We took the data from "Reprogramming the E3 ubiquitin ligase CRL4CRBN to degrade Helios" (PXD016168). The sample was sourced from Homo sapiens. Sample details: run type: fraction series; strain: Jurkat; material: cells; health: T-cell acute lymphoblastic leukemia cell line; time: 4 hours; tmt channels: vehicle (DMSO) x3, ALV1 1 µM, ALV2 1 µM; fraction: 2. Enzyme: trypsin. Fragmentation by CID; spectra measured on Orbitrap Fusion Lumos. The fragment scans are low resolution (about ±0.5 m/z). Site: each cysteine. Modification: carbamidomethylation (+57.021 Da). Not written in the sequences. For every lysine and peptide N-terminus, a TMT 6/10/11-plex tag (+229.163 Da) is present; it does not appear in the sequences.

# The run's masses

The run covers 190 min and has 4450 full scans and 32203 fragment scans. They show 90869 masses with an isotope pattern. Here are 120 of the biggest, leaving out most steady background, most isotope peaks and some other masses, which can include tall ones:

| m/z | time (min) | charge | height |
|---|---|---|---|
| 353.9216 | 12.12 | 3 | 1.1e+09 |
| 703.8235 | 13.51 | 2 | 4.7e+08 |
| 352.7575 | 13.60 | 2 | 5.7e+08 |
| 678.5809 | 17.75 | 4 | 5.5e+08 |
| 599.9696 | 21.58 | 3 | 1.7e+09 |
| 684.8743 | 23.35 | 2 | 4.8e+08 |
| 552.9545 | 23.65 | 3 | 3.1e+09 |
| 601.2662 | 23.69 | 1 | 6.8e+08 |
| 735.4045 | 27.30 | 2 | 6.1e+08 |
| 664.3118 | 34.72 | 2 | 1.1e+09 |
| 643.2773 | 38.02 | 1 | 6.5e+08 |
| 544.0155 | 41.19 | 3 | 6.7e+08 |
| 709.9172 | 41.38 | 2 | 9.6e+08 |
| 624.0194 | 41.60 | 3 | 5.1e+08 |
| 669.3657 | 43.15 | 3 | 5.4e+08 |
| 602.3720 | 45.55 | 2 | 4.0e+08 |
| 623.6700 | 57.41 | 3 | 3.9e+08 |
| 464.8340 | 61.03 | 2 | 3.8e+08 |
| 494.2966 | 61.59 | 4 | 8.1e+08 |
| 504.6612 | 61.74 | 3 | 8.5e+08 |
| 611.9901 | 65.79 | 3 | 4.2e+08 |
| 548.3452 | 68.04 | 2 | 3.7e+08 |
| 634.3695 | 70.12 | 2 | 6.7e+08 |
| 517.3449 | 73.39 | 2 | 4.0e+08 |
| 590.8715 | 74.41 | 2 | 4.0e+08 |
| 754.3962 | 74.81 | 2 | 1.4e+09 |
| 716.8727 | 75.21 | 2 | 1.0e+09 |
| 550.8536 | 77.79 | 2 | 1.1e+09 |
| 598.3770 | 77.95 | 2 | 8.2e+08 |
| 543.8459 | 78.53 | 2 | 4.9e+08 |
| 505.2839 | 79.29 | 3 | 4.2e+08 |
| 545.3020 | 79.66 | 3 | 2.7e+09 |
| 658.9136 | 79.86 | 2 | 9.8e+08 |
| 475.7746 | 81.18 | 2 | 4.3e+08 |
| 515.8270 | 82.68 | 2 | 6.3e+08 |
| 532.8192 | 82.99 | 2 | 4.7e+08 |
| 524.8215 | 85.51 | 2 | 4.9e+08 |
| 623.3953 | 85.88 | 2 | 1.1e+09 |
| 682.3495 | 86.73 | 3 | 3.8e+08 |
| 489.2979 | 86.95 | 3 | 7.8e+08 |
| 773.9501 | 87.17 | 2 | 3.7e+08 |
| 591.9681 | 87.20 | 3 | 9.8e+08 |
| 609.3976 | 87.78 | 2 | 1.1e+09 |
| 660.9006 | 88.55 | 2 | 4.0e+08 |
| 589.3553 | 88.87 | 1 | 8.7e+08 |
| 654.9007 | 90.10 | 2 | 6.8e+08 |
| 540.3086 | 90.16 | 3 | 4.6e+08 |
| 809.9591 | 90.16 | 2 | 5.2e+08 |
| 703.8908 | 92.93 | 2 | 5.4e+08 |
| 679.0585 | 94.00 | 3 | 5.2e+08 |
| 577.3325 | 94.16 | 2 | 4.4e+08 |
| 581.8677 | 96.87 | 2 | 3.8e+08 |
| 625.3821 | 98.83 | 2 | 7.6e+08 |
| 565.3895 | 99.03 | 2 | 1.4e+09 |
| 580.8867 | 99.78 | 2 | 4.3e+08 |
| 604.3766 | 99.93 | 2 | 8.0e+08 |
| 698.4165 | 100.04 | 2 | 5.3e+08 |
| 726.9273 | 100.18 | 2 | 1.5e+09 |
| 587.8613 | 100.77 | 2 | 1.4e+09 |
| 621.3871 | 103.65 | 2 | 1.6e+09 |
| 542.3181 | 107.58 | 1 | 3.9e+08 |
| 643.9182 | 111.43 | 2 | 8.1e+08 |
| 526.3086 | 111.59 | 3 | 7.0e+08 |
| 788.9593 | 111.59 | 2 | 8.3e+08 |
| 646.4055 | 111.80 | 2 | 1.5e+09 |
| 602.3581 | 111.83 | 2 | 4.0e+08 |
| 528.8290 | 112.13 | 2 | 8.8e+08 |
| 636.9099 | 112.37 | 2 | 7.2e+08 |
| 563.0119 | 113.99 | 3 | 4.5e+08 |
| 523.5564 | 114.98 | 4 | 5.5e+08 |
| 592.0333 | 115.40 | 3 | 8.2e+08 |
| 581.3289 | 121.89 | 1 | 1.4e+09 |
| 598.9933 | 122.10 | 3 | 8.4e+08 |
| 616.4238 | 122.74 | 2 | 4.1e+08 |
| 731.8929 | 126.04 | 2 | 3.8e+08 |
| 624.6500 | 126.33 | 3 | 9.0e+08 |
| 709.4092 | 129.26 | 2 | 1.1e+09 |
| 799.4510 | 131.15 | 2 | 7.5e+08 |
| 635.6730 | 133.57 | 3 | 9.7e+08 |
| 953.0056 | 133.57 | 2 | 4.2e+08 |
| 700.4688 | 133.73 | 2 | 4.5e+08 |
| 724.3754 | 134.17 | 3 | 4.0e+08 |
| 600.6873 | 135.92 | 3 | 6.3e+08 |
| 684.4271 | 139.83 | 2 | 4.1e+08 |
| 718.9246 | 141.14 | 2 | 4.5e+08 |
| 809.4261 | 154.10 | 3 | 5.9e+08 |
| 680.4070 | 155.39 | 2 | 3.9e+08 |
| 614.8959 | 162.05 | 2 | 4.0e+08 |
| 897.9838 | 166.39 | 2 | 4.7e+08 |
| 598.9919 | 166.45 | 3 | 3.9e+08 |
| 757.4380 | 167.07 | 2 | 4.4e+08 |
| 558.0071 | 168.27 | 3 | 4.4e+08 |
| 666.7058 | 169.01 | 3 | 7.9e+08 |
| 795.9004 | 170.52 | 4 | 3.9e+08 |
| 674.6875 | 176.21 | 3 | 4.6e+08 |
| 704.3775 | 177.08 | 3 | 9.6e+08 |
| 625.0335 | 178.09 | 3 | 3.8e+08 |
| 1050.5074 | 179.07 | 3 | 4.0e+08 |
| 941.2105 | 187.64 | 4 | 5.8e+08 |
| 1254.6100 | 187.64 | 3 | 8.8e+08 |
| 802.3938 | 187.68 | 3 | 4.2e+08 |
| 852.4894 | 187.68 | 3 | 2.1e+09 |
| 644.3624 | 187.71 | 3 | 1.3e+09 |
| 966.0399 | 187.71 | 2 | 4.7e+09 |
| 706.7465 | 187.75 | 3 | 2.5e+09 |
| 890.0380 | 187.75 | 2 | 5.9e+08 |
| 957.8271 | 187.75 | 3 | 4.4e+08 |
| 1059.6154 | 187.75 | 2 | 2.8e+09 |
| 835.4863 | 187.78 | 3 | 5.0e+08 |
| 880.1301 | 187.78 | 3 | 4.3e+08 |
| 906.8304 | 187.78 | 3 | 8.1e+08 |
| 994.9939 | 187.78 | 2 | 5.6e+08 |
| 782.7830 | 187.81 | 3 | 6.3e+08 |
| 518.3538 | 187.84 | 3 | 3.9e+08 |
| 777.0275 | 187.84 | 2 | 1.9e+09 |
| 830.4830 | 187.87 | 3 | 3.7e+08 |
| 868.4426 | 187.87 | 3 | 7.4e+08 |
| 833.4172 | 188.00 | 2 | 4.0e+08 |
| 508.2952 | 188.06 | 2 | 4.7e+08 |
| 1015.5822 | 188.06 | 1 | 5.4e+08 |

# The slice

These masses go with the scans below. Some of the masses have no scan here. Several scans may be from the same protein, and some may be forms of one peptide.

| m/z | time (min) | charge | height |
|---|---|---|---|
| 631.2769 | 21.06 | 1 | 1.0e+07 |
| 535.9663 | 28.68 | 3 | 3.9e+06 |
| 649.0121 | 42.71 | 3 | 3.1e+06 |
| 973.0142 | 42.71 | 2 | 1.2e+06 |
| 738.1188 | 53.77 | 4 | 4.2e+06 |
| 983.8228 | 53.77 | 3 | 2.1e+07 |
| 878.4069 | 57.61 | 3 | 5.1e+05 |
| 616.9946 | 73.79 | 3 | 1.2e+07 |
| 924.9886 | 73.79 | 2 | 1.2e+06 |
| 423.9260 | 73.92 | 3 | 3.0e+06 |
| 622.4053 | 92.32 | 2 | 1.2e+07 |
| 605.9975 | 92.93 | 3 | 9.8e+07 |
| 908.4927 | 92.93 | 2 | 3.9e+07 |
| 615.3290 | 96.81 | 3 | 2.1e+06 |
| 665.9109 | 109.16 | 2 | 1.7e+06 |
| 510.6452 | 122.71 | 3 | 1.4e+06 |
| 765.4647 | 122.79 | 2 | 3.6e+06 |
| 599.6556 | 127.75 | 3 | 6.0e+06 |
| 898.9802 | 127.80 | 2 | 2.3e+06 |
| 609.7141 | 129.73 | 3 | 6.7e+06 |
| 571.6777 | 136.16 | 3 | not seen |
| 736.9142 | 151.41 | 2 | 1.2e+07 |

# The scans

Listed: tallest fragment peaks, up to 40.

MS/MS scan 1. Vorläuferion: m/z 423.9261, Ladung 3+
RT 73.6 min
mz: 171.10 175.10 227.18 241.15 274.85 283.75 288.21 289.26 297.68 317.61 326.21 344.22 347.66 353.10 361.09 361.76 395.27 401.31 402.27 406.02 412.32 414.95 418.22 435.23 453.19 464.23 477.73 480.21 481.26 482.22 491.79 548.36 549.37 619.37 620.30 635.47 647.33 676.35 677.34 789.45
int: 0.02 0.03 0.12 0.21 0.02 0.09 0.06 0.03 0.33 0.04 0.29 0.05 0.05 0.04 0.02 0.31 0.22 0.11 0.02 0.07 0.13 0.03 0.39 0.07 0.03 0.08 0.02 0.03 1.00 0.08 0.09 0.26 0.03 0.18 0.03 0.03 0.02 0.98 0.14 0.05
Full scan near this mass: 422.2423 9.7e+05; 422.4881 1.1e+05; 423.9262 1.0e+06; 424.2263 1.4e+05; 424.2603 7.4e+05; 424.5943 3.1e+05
Plausible peptides:
#1 NHLGAFLIR | 0.99
From: GRB2-related adapter protein (GRAP, Q13588) (or a close relative)
Fragment ions: [(175.10, "y1+"), (241.15, "b2++"), (274.85, "y4++"), (288.21, "y2+"), (297.68, "b3++"), (326.21, "b4++"), (344.22, "b1+"), (361.76, "b5++"), (395.27, "y7++"), (401.31, "y3+"), (402.27, "y3+ iso1"), (418.22, "precursor-H2O+++"), (435.23, "b6++"), (453.19, "a2+"), (481.26, "b2+"), (482.22, "b2+ iso1"), (491.79, "b7++"), (548.36, "y4+"), (549.37, "y4+ iso1"), (619.37, "y5+"), (620.30, "y5+ iso1"), (676.35, "y6+"), (677.34, "y6+ iso1"), (789.45, "y7+")]

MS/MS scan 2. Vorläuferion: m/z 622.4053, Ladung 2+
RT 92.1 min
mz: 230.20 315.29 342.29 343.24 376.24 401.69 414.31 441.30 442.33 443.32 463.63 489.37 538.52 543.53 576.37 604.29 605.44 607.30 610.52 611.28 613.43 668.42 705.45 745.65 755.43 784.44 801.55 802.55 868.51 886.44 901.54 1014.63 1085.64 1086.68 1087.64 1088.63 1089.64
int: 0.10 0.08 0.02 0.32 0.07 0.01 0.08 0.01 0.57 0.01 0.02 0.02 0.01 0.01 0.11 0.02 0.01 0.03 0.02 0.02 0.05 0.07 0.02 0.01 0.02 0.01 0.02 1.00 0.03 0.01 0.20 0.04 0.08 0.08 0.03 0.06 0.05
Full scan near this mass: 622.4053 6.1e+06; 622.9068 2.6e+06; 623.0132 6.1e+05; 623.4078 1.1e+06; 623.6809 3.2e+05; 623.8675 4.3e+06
Plausible peptides:
#1 LVPESLK | 0.99
From: Spartin (SPART, Q8N0X7)
Fragment ions: [(315.29, "a1+"), (343.24, "b1+"), (376.24, "y1+"), (414.31, "a2+"), (442.33, "b2+"), (443.32, "b2+ iso1"), (489.37, "y2+"), (576.37, "y3+"), (613.43, "precursor-H2O++"), (668.42, "b4+"), (705.45, "y4+"), (755.43, "b5+"), (784.44, "y5-H2O+"), (802.55, "y5+"), (868.51, "b6+"), (901.54, "y6+")]

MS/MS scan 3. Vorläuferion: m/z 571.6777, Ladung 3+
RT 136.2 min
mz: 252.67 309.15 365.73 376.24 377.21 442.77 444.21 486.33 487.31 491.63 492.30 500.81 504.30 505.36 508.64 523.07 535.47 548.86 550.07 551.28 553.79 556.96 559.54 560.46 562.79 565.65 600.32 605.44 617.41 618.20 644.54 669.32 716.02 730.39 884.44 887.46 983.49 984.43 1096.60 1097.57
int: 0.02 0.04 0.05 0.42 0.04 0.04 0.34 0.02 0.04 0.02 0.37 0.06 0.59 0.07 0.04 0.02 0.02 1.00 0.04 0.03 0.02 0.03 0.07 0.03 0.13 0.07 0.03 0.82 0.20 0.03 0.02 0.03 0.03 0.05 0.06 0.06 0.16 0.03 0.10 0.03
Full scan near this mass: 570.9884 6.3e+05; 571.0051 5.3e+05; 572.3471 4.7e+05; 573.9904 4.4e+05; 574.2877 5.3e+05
Plausible peptides:
#1 LPAEDEVLLQK | 0.99
From: Serine/threonine-protein phosphatase 2A regulatory subunit B'' subunit gamma (PPP2R3C, Q969Q6)
Fragment ions: [(252.67, "y2++"), (309.15, "y3++"), (365.73, "y4++"), (376.24, "y1+"), (377.21, "y1+ iso1"), (442.77, "b6++"), (486.33, "y2-H2O+"), (487.31, "y2-NH3+"), (492.30, "b7++"), (504.30, "y2+"), (505.36, "y2+ iso1"), (548.86, "b8++"), (600.32, "y3-NH3+"), (605.44, "b9++"), (617.41, "y3+"), (669.32, "b10++"), (730.39, "y4+"), (884.44, "b6+"), (983.49, "b7+"), (984.43, "b7+ iso1"), (1096.60, "b8+"), (1097.57, "b8+ iso1")]

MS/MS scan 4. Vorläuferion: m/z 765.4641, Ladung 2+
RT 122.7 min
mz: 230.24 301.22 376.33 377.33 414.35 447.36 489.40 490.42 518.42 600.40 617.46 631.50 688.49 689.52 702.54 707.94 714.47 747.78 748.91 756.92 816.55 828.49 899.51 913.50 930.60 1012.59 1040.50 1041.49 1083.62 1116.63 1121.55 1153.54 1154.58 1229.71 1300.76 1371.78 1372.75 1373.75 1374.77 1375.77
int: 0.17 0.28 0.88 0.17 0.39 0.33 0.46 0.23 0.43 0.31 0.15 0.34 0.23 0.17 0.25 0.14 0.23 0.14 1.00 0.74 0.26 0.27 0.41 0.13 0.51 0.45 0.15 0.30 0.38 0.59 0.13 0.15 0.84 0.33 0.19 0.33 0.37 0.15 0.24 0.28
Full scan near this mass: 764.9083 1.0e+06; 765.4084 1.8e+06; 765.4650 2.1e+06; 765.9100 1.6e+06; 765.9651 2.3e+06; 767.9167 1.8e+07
Plausible peptides:
#1 ALWNNALAAK | 0.99
From: Ubiquitin carboxyl-terminal hydrolase 34 (USP34, Q70CQ2)
Fragment ions: [(301.22, "b1+"), (376.33, "y1+"), (377.33, "y1+ iso1"), (414.35, "b2+"), (447.36, "y2+"), (518.42, "y3+"), (600.40, "b3+"), (631.50, "y4+"), (702.54, "y5+"), (714.47, "b4+"), (756.92, "precursor-H2O++"), (816.55, "y6+"), (828.49, "b5+"), (899.51, "b6+"), (913.50, "y7-NH3+"), (930.60, "y7+"), (1012.59, "b7+"), (1083.62, "b8+"), (1116.63, "y8+"), (1154.58, "b9+"), (1229.71, "y9+")]

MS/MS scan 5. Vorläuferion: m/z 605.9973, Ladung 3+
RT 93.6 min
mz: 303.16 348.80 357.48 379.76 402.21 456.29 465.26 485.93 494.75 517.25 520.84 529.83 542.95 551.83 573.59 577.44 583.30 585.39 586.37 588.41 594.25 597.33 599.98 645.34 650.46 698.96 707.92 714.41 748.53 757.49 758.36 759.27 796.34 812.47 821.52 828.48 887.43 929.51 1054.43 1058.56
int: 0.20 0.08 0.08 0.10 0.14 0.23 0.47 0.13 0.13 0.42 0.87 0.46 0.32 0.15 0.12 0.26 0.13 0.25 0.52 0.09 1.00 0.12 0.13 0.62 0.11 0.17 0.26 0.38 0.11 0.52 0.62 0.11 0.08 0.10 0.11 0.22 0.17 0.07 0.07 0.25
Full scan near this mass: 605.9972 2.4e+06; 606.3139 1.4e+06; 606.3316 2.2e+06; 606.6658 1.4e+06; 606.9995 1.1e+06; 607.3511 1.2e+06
Plausible peptides:
#1 NLGSINTELQDVQR | 0.99
From: Vesicle-trafficking protein SEC22b (SEC22B, O75396)
Fragment ions: [(303.16, "y2+"), (379.76, "y6++"), (402.21, "y3+"), (456.29, "b7-H2O++"), (465.26, "b7++"), (485.93, "y8-H2O++"), (494.75, "y8++"), (517.25, "y4+"), (520.84, "b8-H2O++"), (529.83, "b8++"), (542.95, "y9-H2O++"), (551.83, "y9++"), (577.44, "b9-H2O++"), (583.30, "b4-H2O+"), (586.37, "b9++"), (645.34, "y5+"), (650.46, "b10++"), (698.96, "b11-H2O++"), (707.92, "b11++"), (714.41, "b5+"), (748.53, "b12-H2O++"), (757.49, "b12++"), (758.36, "y6+"), (759.27, "y6+ iso1"), (812.47, "b13-H2O++"), (821.52, "b13++"), (828.48, "b6+"), (887.43, "y7+"), (929.51, "b7+"), (1058.56, "b8+")]

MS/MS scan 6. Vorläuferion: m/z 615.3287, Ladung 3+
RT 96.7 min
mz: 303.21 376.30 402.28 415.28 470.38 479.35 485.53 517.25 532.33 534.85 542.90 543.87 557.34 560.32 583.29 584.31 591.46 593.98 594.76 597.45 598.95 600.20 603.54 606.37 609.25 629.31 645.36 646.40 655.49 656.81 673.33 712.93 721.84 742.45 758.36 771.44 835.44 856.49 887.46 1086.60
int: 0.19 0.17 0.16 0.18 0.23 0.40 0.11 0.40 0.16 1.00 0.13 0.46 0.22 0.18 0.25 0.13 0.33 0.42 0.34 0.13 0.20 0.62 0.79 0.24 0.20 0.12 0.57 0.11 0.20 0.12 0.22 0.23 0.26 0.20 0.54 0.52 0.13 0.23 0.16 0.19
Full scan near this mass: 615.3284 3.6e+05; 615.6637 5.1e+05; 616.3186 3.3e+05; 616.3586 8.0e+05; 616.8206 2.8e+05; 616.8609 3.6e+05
Compared with scan 5, this peptide measures about 27.99 Da heavier. Shared peaks include that scan's y2+, y3+, y4+, y5+, y6+ and y7+. Moved by the same mass, divided by the ion's charge: that scan's b5+ to 742.45, b6+ to 856.49, b7++ to 479.35, b8+ to 1086.60, b8++ to 543.87.
Plausible peptides:
#1 NLGS(fo)INTELQDVQR | 0.75
#2 something unlisted | 0.25
From: Vesicle-trafficking protein SEC22b (SEC22B, O75396), if the peptide is right
Fragment ions: [(303.21, "y2+"), (402.28, "y3+"), (470.38, "b7-H2O++"), (479.35, "b7++"), (517.25, "y4+"), (534.85, "b8-H2O++"), (542.90, "y9-H2O++"), (543.87, "b8++"), (591.46, "b9-H2O++"), (600.20, "b9++"), (629.31, "b4+"), (645.36, "y5+"), (646.40, "y5+ iso1"), (655.49, "b10-H2O++"), (656.81, "y11-H2O++"), (712.93, "b11-H2O++"), (721.84, "b11++"), (742.45, "b5+"), (758.36, "y6+"), (771.44, "b12++"), (835.44, "b13++"), (856.49, "b6+"), (887.46, "y7+"), (1086.60, "b8+")]

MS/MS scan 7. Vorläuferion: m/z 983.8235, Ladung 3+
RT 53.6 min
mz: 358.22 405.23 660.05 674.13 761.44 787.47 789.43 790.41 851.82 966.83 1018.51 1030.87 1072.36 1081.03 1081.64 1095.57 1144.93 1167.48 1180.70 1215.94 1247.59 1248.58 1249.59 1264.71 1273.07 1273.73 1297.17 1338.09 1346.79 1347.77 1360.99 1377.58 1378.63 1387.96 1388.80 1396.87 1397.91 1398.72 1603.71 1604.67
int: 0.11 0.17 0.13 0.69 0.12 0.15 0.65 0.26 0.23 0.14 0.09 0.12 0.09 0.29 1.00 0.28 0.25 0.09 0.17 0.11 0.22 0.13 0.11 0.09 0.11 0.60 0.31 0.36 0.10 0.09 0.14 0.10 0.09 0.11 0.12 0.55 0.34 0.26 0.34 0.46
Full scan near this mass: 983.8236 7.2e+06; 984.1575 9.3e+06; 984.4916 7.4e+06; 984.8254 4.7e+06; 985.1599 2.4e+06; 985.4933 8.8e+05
Plausible peptides:
#1 QVCGDSIKPEETEQEVAADETR | 0.99
From: Target of EGR1 protein 1 (TOE1, Q96GM8)
Fragment ions: [(358.22, "b1+"), (405.23, "y3+"), (674.13, "b8++"), (761.44, "y7+"), (789.43, "b5+"), (790.41, "b5+ iso1"), (851.82, "b11++"), (966.83, "b13++"), (1018.51, "y9+"), (1030.87, "b14++"), (1081.03, "y17++"), (1144.93, "b16++"), (1167.48, "y19++"), (1215.94, "b18++"), (1273.07, "b19++"), (1338.09, "b20++"), (1346.79, "b8+"), (1347.77, "b8+ iso1"), (1377.58, "y12+"), (1378.63, "y12+ iso1"), (1603.71, "y14+")]

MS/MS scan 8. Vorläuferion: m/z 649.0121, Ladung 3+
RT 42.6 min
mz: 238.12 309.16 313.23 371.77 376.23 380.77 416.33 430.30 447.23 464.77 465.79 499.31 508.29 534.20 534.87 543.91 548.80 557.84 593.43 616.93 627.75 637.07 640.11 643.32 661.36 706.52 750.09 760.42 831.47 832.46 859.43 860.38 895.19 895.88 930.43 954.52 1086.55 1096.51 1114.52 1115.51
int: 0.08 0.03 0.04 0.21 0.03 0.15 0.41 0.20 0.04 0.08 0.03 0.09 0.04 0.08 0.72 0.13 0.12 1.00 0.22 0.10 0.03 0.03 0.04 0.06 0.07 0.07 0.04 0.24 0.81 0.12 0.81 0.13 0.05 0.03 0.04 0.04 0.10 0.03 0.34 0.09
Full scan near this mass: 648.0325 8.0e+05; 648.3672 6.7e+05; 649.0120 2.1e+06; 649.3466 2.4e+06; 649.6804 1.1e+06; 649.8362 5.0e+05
Plausible peptides:
#1 AGTTTVAPSAPDISANSR | 0.90
From: Little elongation complex subunit 2 (ICE2, Q659A1)
Fragment ions: [(376.23, "y3+"), (380.77, "b6++"), (416.33, "b7++"), (430.30, "y8++"), (447.23, "y4+"), (464.77, "b8++"), (499.31, "b9-H2O++"), (508.29, "b9++"), (534.20, "y5+"), (534.87, "b10-H2O++"), (543.91, "b10++"), (548.80, "y11-H2O++"), (557.84, "y11++"), (593.43, "y12++"), (661.36, "b5+"), (706.52, "b13++"), (750.09, "b14++"), (760.42, "b6+"), (831.47, "b7+"), (832.46, "b7+ iso1"), (859.43, "y8+"), (860.38, "y8+ iso1"), (930.43, "y9+"), (1086.55, "b10+"), (1096.51, "y11-H2O+"), (1114.52, "y11+"), (1115.51, "y11+ iso1")]

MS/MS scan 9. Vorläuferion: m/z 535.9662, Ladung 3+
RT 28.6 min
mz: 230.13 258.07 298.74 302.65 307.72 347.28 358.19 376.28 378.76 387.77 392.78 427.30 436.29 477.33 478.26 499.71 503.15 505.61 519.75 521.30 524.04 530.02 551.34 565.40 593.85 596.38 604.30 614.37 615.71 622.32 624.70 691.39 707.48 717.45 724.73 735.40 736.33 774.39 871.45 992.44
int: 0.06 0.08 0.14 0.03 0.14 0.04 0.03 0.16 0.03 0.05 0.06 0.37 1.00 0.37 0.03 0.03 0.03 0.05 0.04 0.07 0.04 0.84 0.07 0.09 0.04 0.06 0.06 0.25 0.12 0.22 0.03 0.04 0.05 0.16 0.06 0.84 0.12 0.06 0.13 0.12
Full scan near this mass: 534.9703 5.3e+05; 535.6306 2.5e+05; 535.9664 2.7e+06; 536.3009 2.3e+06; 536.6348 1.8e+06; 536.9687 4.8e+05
Plausible peptides:
#1 QYTIPCHTK | 0.99
From: Chromodomain-helicase-DNA-binding protein 1 (CHD1, O14646)
Fragment ions: [(307.72, "y3++"), (358.19, "b1+"), (376.28, "y1+"), (378.76, "y4-H2O++"), (387.77, "y4++"), (427.30, "y5-H2O++"), (436.29, "y5++"), (477.33, "y2+"), (478.26, "y2+ iso1"), (521.30, "b2+"), (530.02, "precursor-H2O+++"), (565.40, "b7++"), (596.38, "y3-H2O+"), (604.30, "b3-H2O+"), (614.37, "y3+"), (615.71, "b8++"), (622.32, "b3+"), (717.45, "b4-H2O+"), (735.40, "b4+"), (736.33, "b4+ iso1"), (774.39, "y4+"), (871.45, "y5+"), (992.44, "b6+")]

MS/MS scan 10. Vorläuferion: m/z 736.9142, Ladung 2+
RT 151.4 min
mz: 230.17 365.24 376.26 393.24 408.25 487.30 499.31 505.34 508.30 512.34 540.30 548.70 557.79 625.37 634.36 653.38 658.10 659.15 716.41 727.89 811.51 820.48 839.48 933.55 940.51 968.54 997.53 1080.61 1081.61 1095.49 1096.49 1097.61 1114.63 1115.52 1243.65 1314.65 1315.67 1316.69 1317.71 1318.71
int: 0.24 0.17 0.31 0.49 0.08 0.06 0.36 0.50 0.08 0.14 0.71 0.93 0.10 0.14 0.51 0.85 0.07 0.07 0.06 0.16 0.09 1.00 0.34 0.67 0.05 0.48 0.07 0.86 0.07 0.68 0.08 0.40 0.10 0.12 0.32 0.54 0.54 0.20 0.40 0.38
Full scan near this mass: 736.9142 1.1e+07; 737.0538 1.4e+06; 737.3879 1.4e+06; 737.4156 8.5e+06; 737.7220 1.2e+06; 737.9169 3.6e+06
Plausible peptides:
#1 YFLWEEK | 0.99
From: GRB2-related adapter protein (GRAP, Q13588)
Fragment ions: [(365.24, "a1+"), (376.26, "y1+"), (393.24, "b1+"), (487.30, "y2-H2O+"), (505.34, "y2+"), (512.34, "a2+"), (540.30, "b2+"), (625.37, "a3+"), (634.36, "y3+"), (653.38, "b3+"), (727.89, "precursor-H2O++"), (811.51, "a4+"), (820.48, "y4+"), (839.48, "b4+"), (933.55, "y5+"), (940.51, "a5+"), (968.54, "b5+"), (1080.61, "y6+"), (1081.61, "y6+ iso1"), (1097.61, "b6+")]

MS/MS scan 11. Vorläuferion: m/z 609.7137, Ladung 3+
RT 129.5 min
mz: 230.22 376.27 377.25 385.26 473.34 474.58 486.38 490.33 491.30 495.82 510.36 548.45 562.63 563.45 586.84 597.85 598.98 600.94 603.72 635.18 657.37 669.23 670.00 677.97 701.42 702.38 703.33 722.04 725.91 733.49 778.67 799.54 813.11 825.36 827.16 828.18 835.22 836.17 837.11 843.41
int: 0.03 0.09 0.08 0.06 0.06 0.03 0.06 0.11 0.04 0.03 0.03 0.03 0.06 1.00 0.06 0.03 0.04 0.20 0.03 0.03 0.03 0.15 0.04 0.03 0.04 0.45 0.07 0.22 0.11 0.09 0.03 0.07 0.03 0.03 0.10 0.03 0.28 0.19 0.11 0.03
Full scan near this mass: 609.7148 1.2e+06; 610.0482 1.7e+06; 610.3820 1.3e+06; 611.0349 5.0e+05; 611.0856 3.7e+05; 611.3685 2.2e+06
Plausible peptides:
#1 FLPDAQALKPIR | 0.90
From: Ubiquitin carboxyl-terminal hydrolase 34 (USP34, Q70CQ2)
Fragment ions: [(376.27, "y8+++"), (385.26, "y3+"), (490.33, "b2+"), (491.30, "b2+ iso1"), (563.45, "y8++"), (669.23, "y10++"), (702.38, "b4+"), (703.33, "b4+ iso1"), (722.04, "b9++"), (725.91, "y11++"), (827.16, "b11++")]

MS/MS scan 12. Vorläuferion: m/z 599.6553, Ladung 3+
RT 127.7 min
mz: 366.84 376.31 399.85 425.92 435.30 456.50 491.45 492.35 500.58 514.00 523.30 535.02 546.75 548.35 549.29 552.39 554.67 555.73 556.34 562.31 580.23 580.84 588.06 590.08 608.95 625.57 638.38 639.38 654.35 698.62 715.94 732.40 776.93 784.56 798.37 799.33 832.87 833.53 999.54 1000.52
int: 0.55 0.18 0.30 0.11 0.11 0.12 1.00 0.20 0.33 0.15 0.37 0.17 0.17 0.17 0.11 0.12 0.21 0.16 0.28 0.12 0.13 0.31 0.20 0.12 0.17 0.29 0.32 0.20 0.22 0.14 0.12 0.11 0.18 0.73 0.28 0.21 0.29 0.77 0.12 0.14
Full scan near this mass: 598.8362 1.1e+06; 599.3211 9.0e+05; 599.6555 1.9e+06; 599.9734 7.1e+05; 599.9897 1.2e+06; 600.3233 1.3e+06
Plausible peptides:
#1 EPLDTTLCFDK | 0.98
From: Ubiquitin carboxyl-terminal hydrolase 34 (USP34, Q70CQ2)
Fragment ions: [(376.31, "y1+"), (399.85, "y4++"), (456.50, "y5++"), (491.45, "y2+"), (492.35, "y2+ iso1"), (500.58, "b7++"), (580.23, "b8++"), (638.38, "y3+"), (798.37, "y4+"), (999.54, "b7+")]

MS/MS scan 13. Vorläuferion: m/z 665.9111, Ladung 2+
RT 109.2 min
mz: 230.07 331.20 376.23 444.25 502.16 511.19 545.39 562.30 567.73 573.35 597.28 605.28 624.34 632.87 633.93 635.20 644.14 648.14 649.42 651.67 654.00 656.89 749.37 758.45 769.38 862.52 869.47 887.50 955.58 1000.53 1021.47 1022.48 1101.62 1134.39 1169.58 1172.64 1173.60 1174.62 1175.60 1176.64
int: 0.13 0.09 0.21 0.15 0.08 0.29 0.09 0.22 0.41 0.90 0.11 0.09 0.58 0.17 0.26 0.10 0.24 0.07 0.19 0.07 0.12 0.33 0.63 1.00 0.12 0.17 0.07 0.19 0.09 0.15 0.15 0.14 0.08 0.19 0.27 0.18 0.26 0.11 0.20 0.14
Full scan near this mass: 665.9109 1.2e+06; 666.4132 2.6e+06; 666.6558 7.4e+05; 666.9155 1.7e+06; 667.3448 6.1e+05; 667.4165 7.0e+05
Plausible peptides:
#1 TLEPVWK | 0.95
From: Rab11 family-interacting protein 2 (RAB11FIP2, Q7L804)
Fragment ions: [(331.20, "b1+"), (376.23, "y1+"), (444.25, "b2+"), (545.39, "a3+ or y2-NH3+"), (562.30, "y2+"), (573.35, "b3+"), (656.89, "precursor-H2O++"), (758.45, "y4+"), (769.38, "b5+"), (869.47, "y5-H2O+"), (887.50, "y5+"), (955.58, "b6+"), (1000.53, "y6+")]

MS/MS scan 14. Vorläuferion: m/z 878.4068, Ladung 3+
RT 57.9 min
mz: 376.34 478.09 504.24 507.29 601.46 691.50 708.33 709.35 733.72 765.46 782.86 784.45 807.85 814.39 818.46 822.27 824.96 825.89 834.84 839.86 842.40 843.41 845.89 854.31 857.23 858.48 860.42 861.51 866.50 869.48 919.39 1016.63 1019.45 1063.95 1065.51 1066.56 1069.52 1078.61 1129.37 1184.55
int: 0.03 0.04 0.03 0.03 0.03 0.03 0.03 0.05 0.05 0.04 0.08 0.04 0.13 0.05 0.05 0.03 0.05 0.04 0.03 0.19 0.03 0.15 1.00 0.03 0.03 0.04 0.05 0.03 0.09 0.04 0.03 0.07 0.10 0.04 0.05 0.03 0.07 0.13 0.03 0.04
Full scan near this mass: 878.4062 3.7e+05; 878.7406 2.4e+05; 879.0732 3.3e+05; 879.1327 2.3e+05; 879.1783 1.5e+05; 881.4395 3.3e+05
Plausible peptides:
#1 RVS(ph)SDEEHTVDSCISDMK | 0.40
#2 RVSS(ph)DEEHTVDSCISDMK | 0.35
#3 something unlisted | 0.25
The site of the modification is ambiguous.
From: Ubiquitin carboxyl-terminal hydrolase 34 (USP34, Q70CQ2), if the peptide is right
Fragment ions (first sequence): [(376.34, "y1+"), (507.29, "y2+"), (709.35, "y4+"), (733.72, "b11-H3PO4++"), (782.86, "b11++"), (845.89, "precursor-H3PO4+++"), (854.31, "b5+"), (1063.95, "b16++"), (1069.52, "y7+"), (1129.37, "b17++"), (1184.55, "y8+")]

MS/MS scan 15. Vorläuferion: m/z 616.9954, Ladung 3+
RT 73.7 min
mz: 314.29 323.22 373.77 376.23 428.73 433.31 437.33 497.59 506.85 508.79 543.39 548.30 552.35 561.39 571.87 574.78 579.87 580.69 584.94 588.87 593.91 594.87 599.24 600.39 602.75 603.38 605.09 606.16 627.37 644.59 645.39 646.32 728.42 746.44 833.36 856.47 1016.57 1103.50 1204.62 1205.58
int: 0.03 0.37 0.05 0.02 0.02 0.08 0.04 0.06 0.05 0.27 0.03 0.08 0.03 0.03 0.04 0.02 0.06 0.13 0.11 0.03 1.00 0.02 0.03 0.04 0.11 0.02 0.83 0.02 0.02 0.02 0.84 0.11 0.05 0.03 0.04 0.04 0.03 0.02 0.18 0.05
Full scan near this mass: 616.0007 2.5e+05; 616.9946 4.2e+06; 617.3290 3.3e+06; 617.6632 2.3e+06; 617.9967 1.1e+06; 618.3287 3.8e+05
Plausible peptides:
#1 AWLQQCSTPDGK | 0.99
From: Ubiquitin-associated and SH3 domain-containing protein A (UBASH3A, P57075)
Fragment ions: [(323.22, "y4++"), (373.77, "y5++"), (376.23, "y1+"), (433.31, "y2+"), (508.79, "b6++"), (543.39, "b7-H2O++"), (548.30, "y3+"), (561.39, "y8++"), (593.91, "b8-H2O++"), (600.39, "b3+"), (602.75, "b8++"), (627.37, "y4-H2O+"), (645.39, "y4+"), (646.32, "y4+ iso1"), (746.44, "y5+"), (833.36, "y6+"), (856.47, "b5+"), (1016.57, "b6+"), (1204.62, "b8+"), (1205.58, "b8+ iso1")]

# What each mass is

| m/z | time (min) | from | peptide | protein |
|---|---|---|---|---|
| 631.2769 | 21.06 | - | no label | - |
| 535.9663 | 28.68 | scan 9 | QYTIPCHTK | CHD1 |
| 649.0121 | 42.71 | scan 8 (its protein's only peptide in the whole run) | AGTTTVAPSAPDISANSR | ICE2 (rests on one peptide) |
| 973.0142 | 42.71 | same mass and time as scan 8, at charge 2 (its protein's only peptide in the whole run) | AGTTTVAPSAPDISANSR | ICE2 (rests on one peptide) |
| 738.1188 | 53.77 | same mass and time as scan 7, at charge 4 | QVCGDSIKPEETEQEVAADETR | TOE1 |
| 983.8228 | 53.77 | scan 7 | QVCGDSIKPEETEQEVAADETR | TOE1 |
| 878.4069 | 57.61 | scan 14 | RVS(ph)SDEEHTVDSCISDMK (only a guess) | USP34, if the peptide is right |
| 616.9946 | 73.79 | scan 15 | AWLQQCSTPDGK | UBASH3A |
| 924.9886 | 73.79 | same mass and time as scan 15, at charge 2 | AWLQQCSTPDGK | UBASH3A |
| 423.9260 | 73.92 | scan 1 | NHLGAFLIR | GRAP (or a close relative) |
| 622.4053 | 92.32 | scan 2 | LVPESLK | SPART |
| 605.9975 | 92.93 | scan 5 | NLGSINTELQDVQR | SEC22B |
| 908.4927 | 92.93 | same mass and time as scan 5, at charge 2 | NLGSINTELQDVQR | SEC22B |
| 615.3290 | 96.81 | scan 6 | NLGS(fo)INTELQDVQR (uncertain) | SEC22B, if the peptide is right |
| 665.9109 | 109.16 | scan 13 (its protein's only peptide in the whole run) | TLEPVWK | RAB11FIP2 (rests on one peptide) |
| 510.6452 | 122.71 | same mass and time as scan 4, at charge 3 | ALWNNALAAK | USP34 |
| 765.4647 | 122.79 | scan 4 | ALWNNALAAK | USP34 |
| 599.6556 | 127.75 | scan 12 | EPLDTTLCFDK | USP34 |
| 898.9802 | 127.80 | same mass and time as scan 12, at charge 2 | EPLDTTLCFDK | USP34 |
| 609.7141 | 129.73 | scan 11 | FLPDAQALKPIR | USP34 |
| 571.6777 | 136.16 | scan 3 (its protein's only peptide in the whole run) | LPAEDEVLLQK | PPP2R3C (rests on one peptide) |
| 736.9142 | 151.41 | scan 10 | YFLWEEK | GRAP |

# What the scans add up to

- Scans 1 and 10: 2 peptides of GRB2-related adapter protein (GRAP, Q13588). These scans cover residues 78-86 and 118-124 of its 217 residues. 1 of the peptides could also come from a close relative.
- Scans 4, 11 and 12: 3 peptides of Ubiquitin carboxyl-terminal hydrolase 34 (USP34, Q70CQ2). These scans cover residues 302-312, 470-479 and 1706-1717 of its 3546 residues. Scan 14 may belong here too.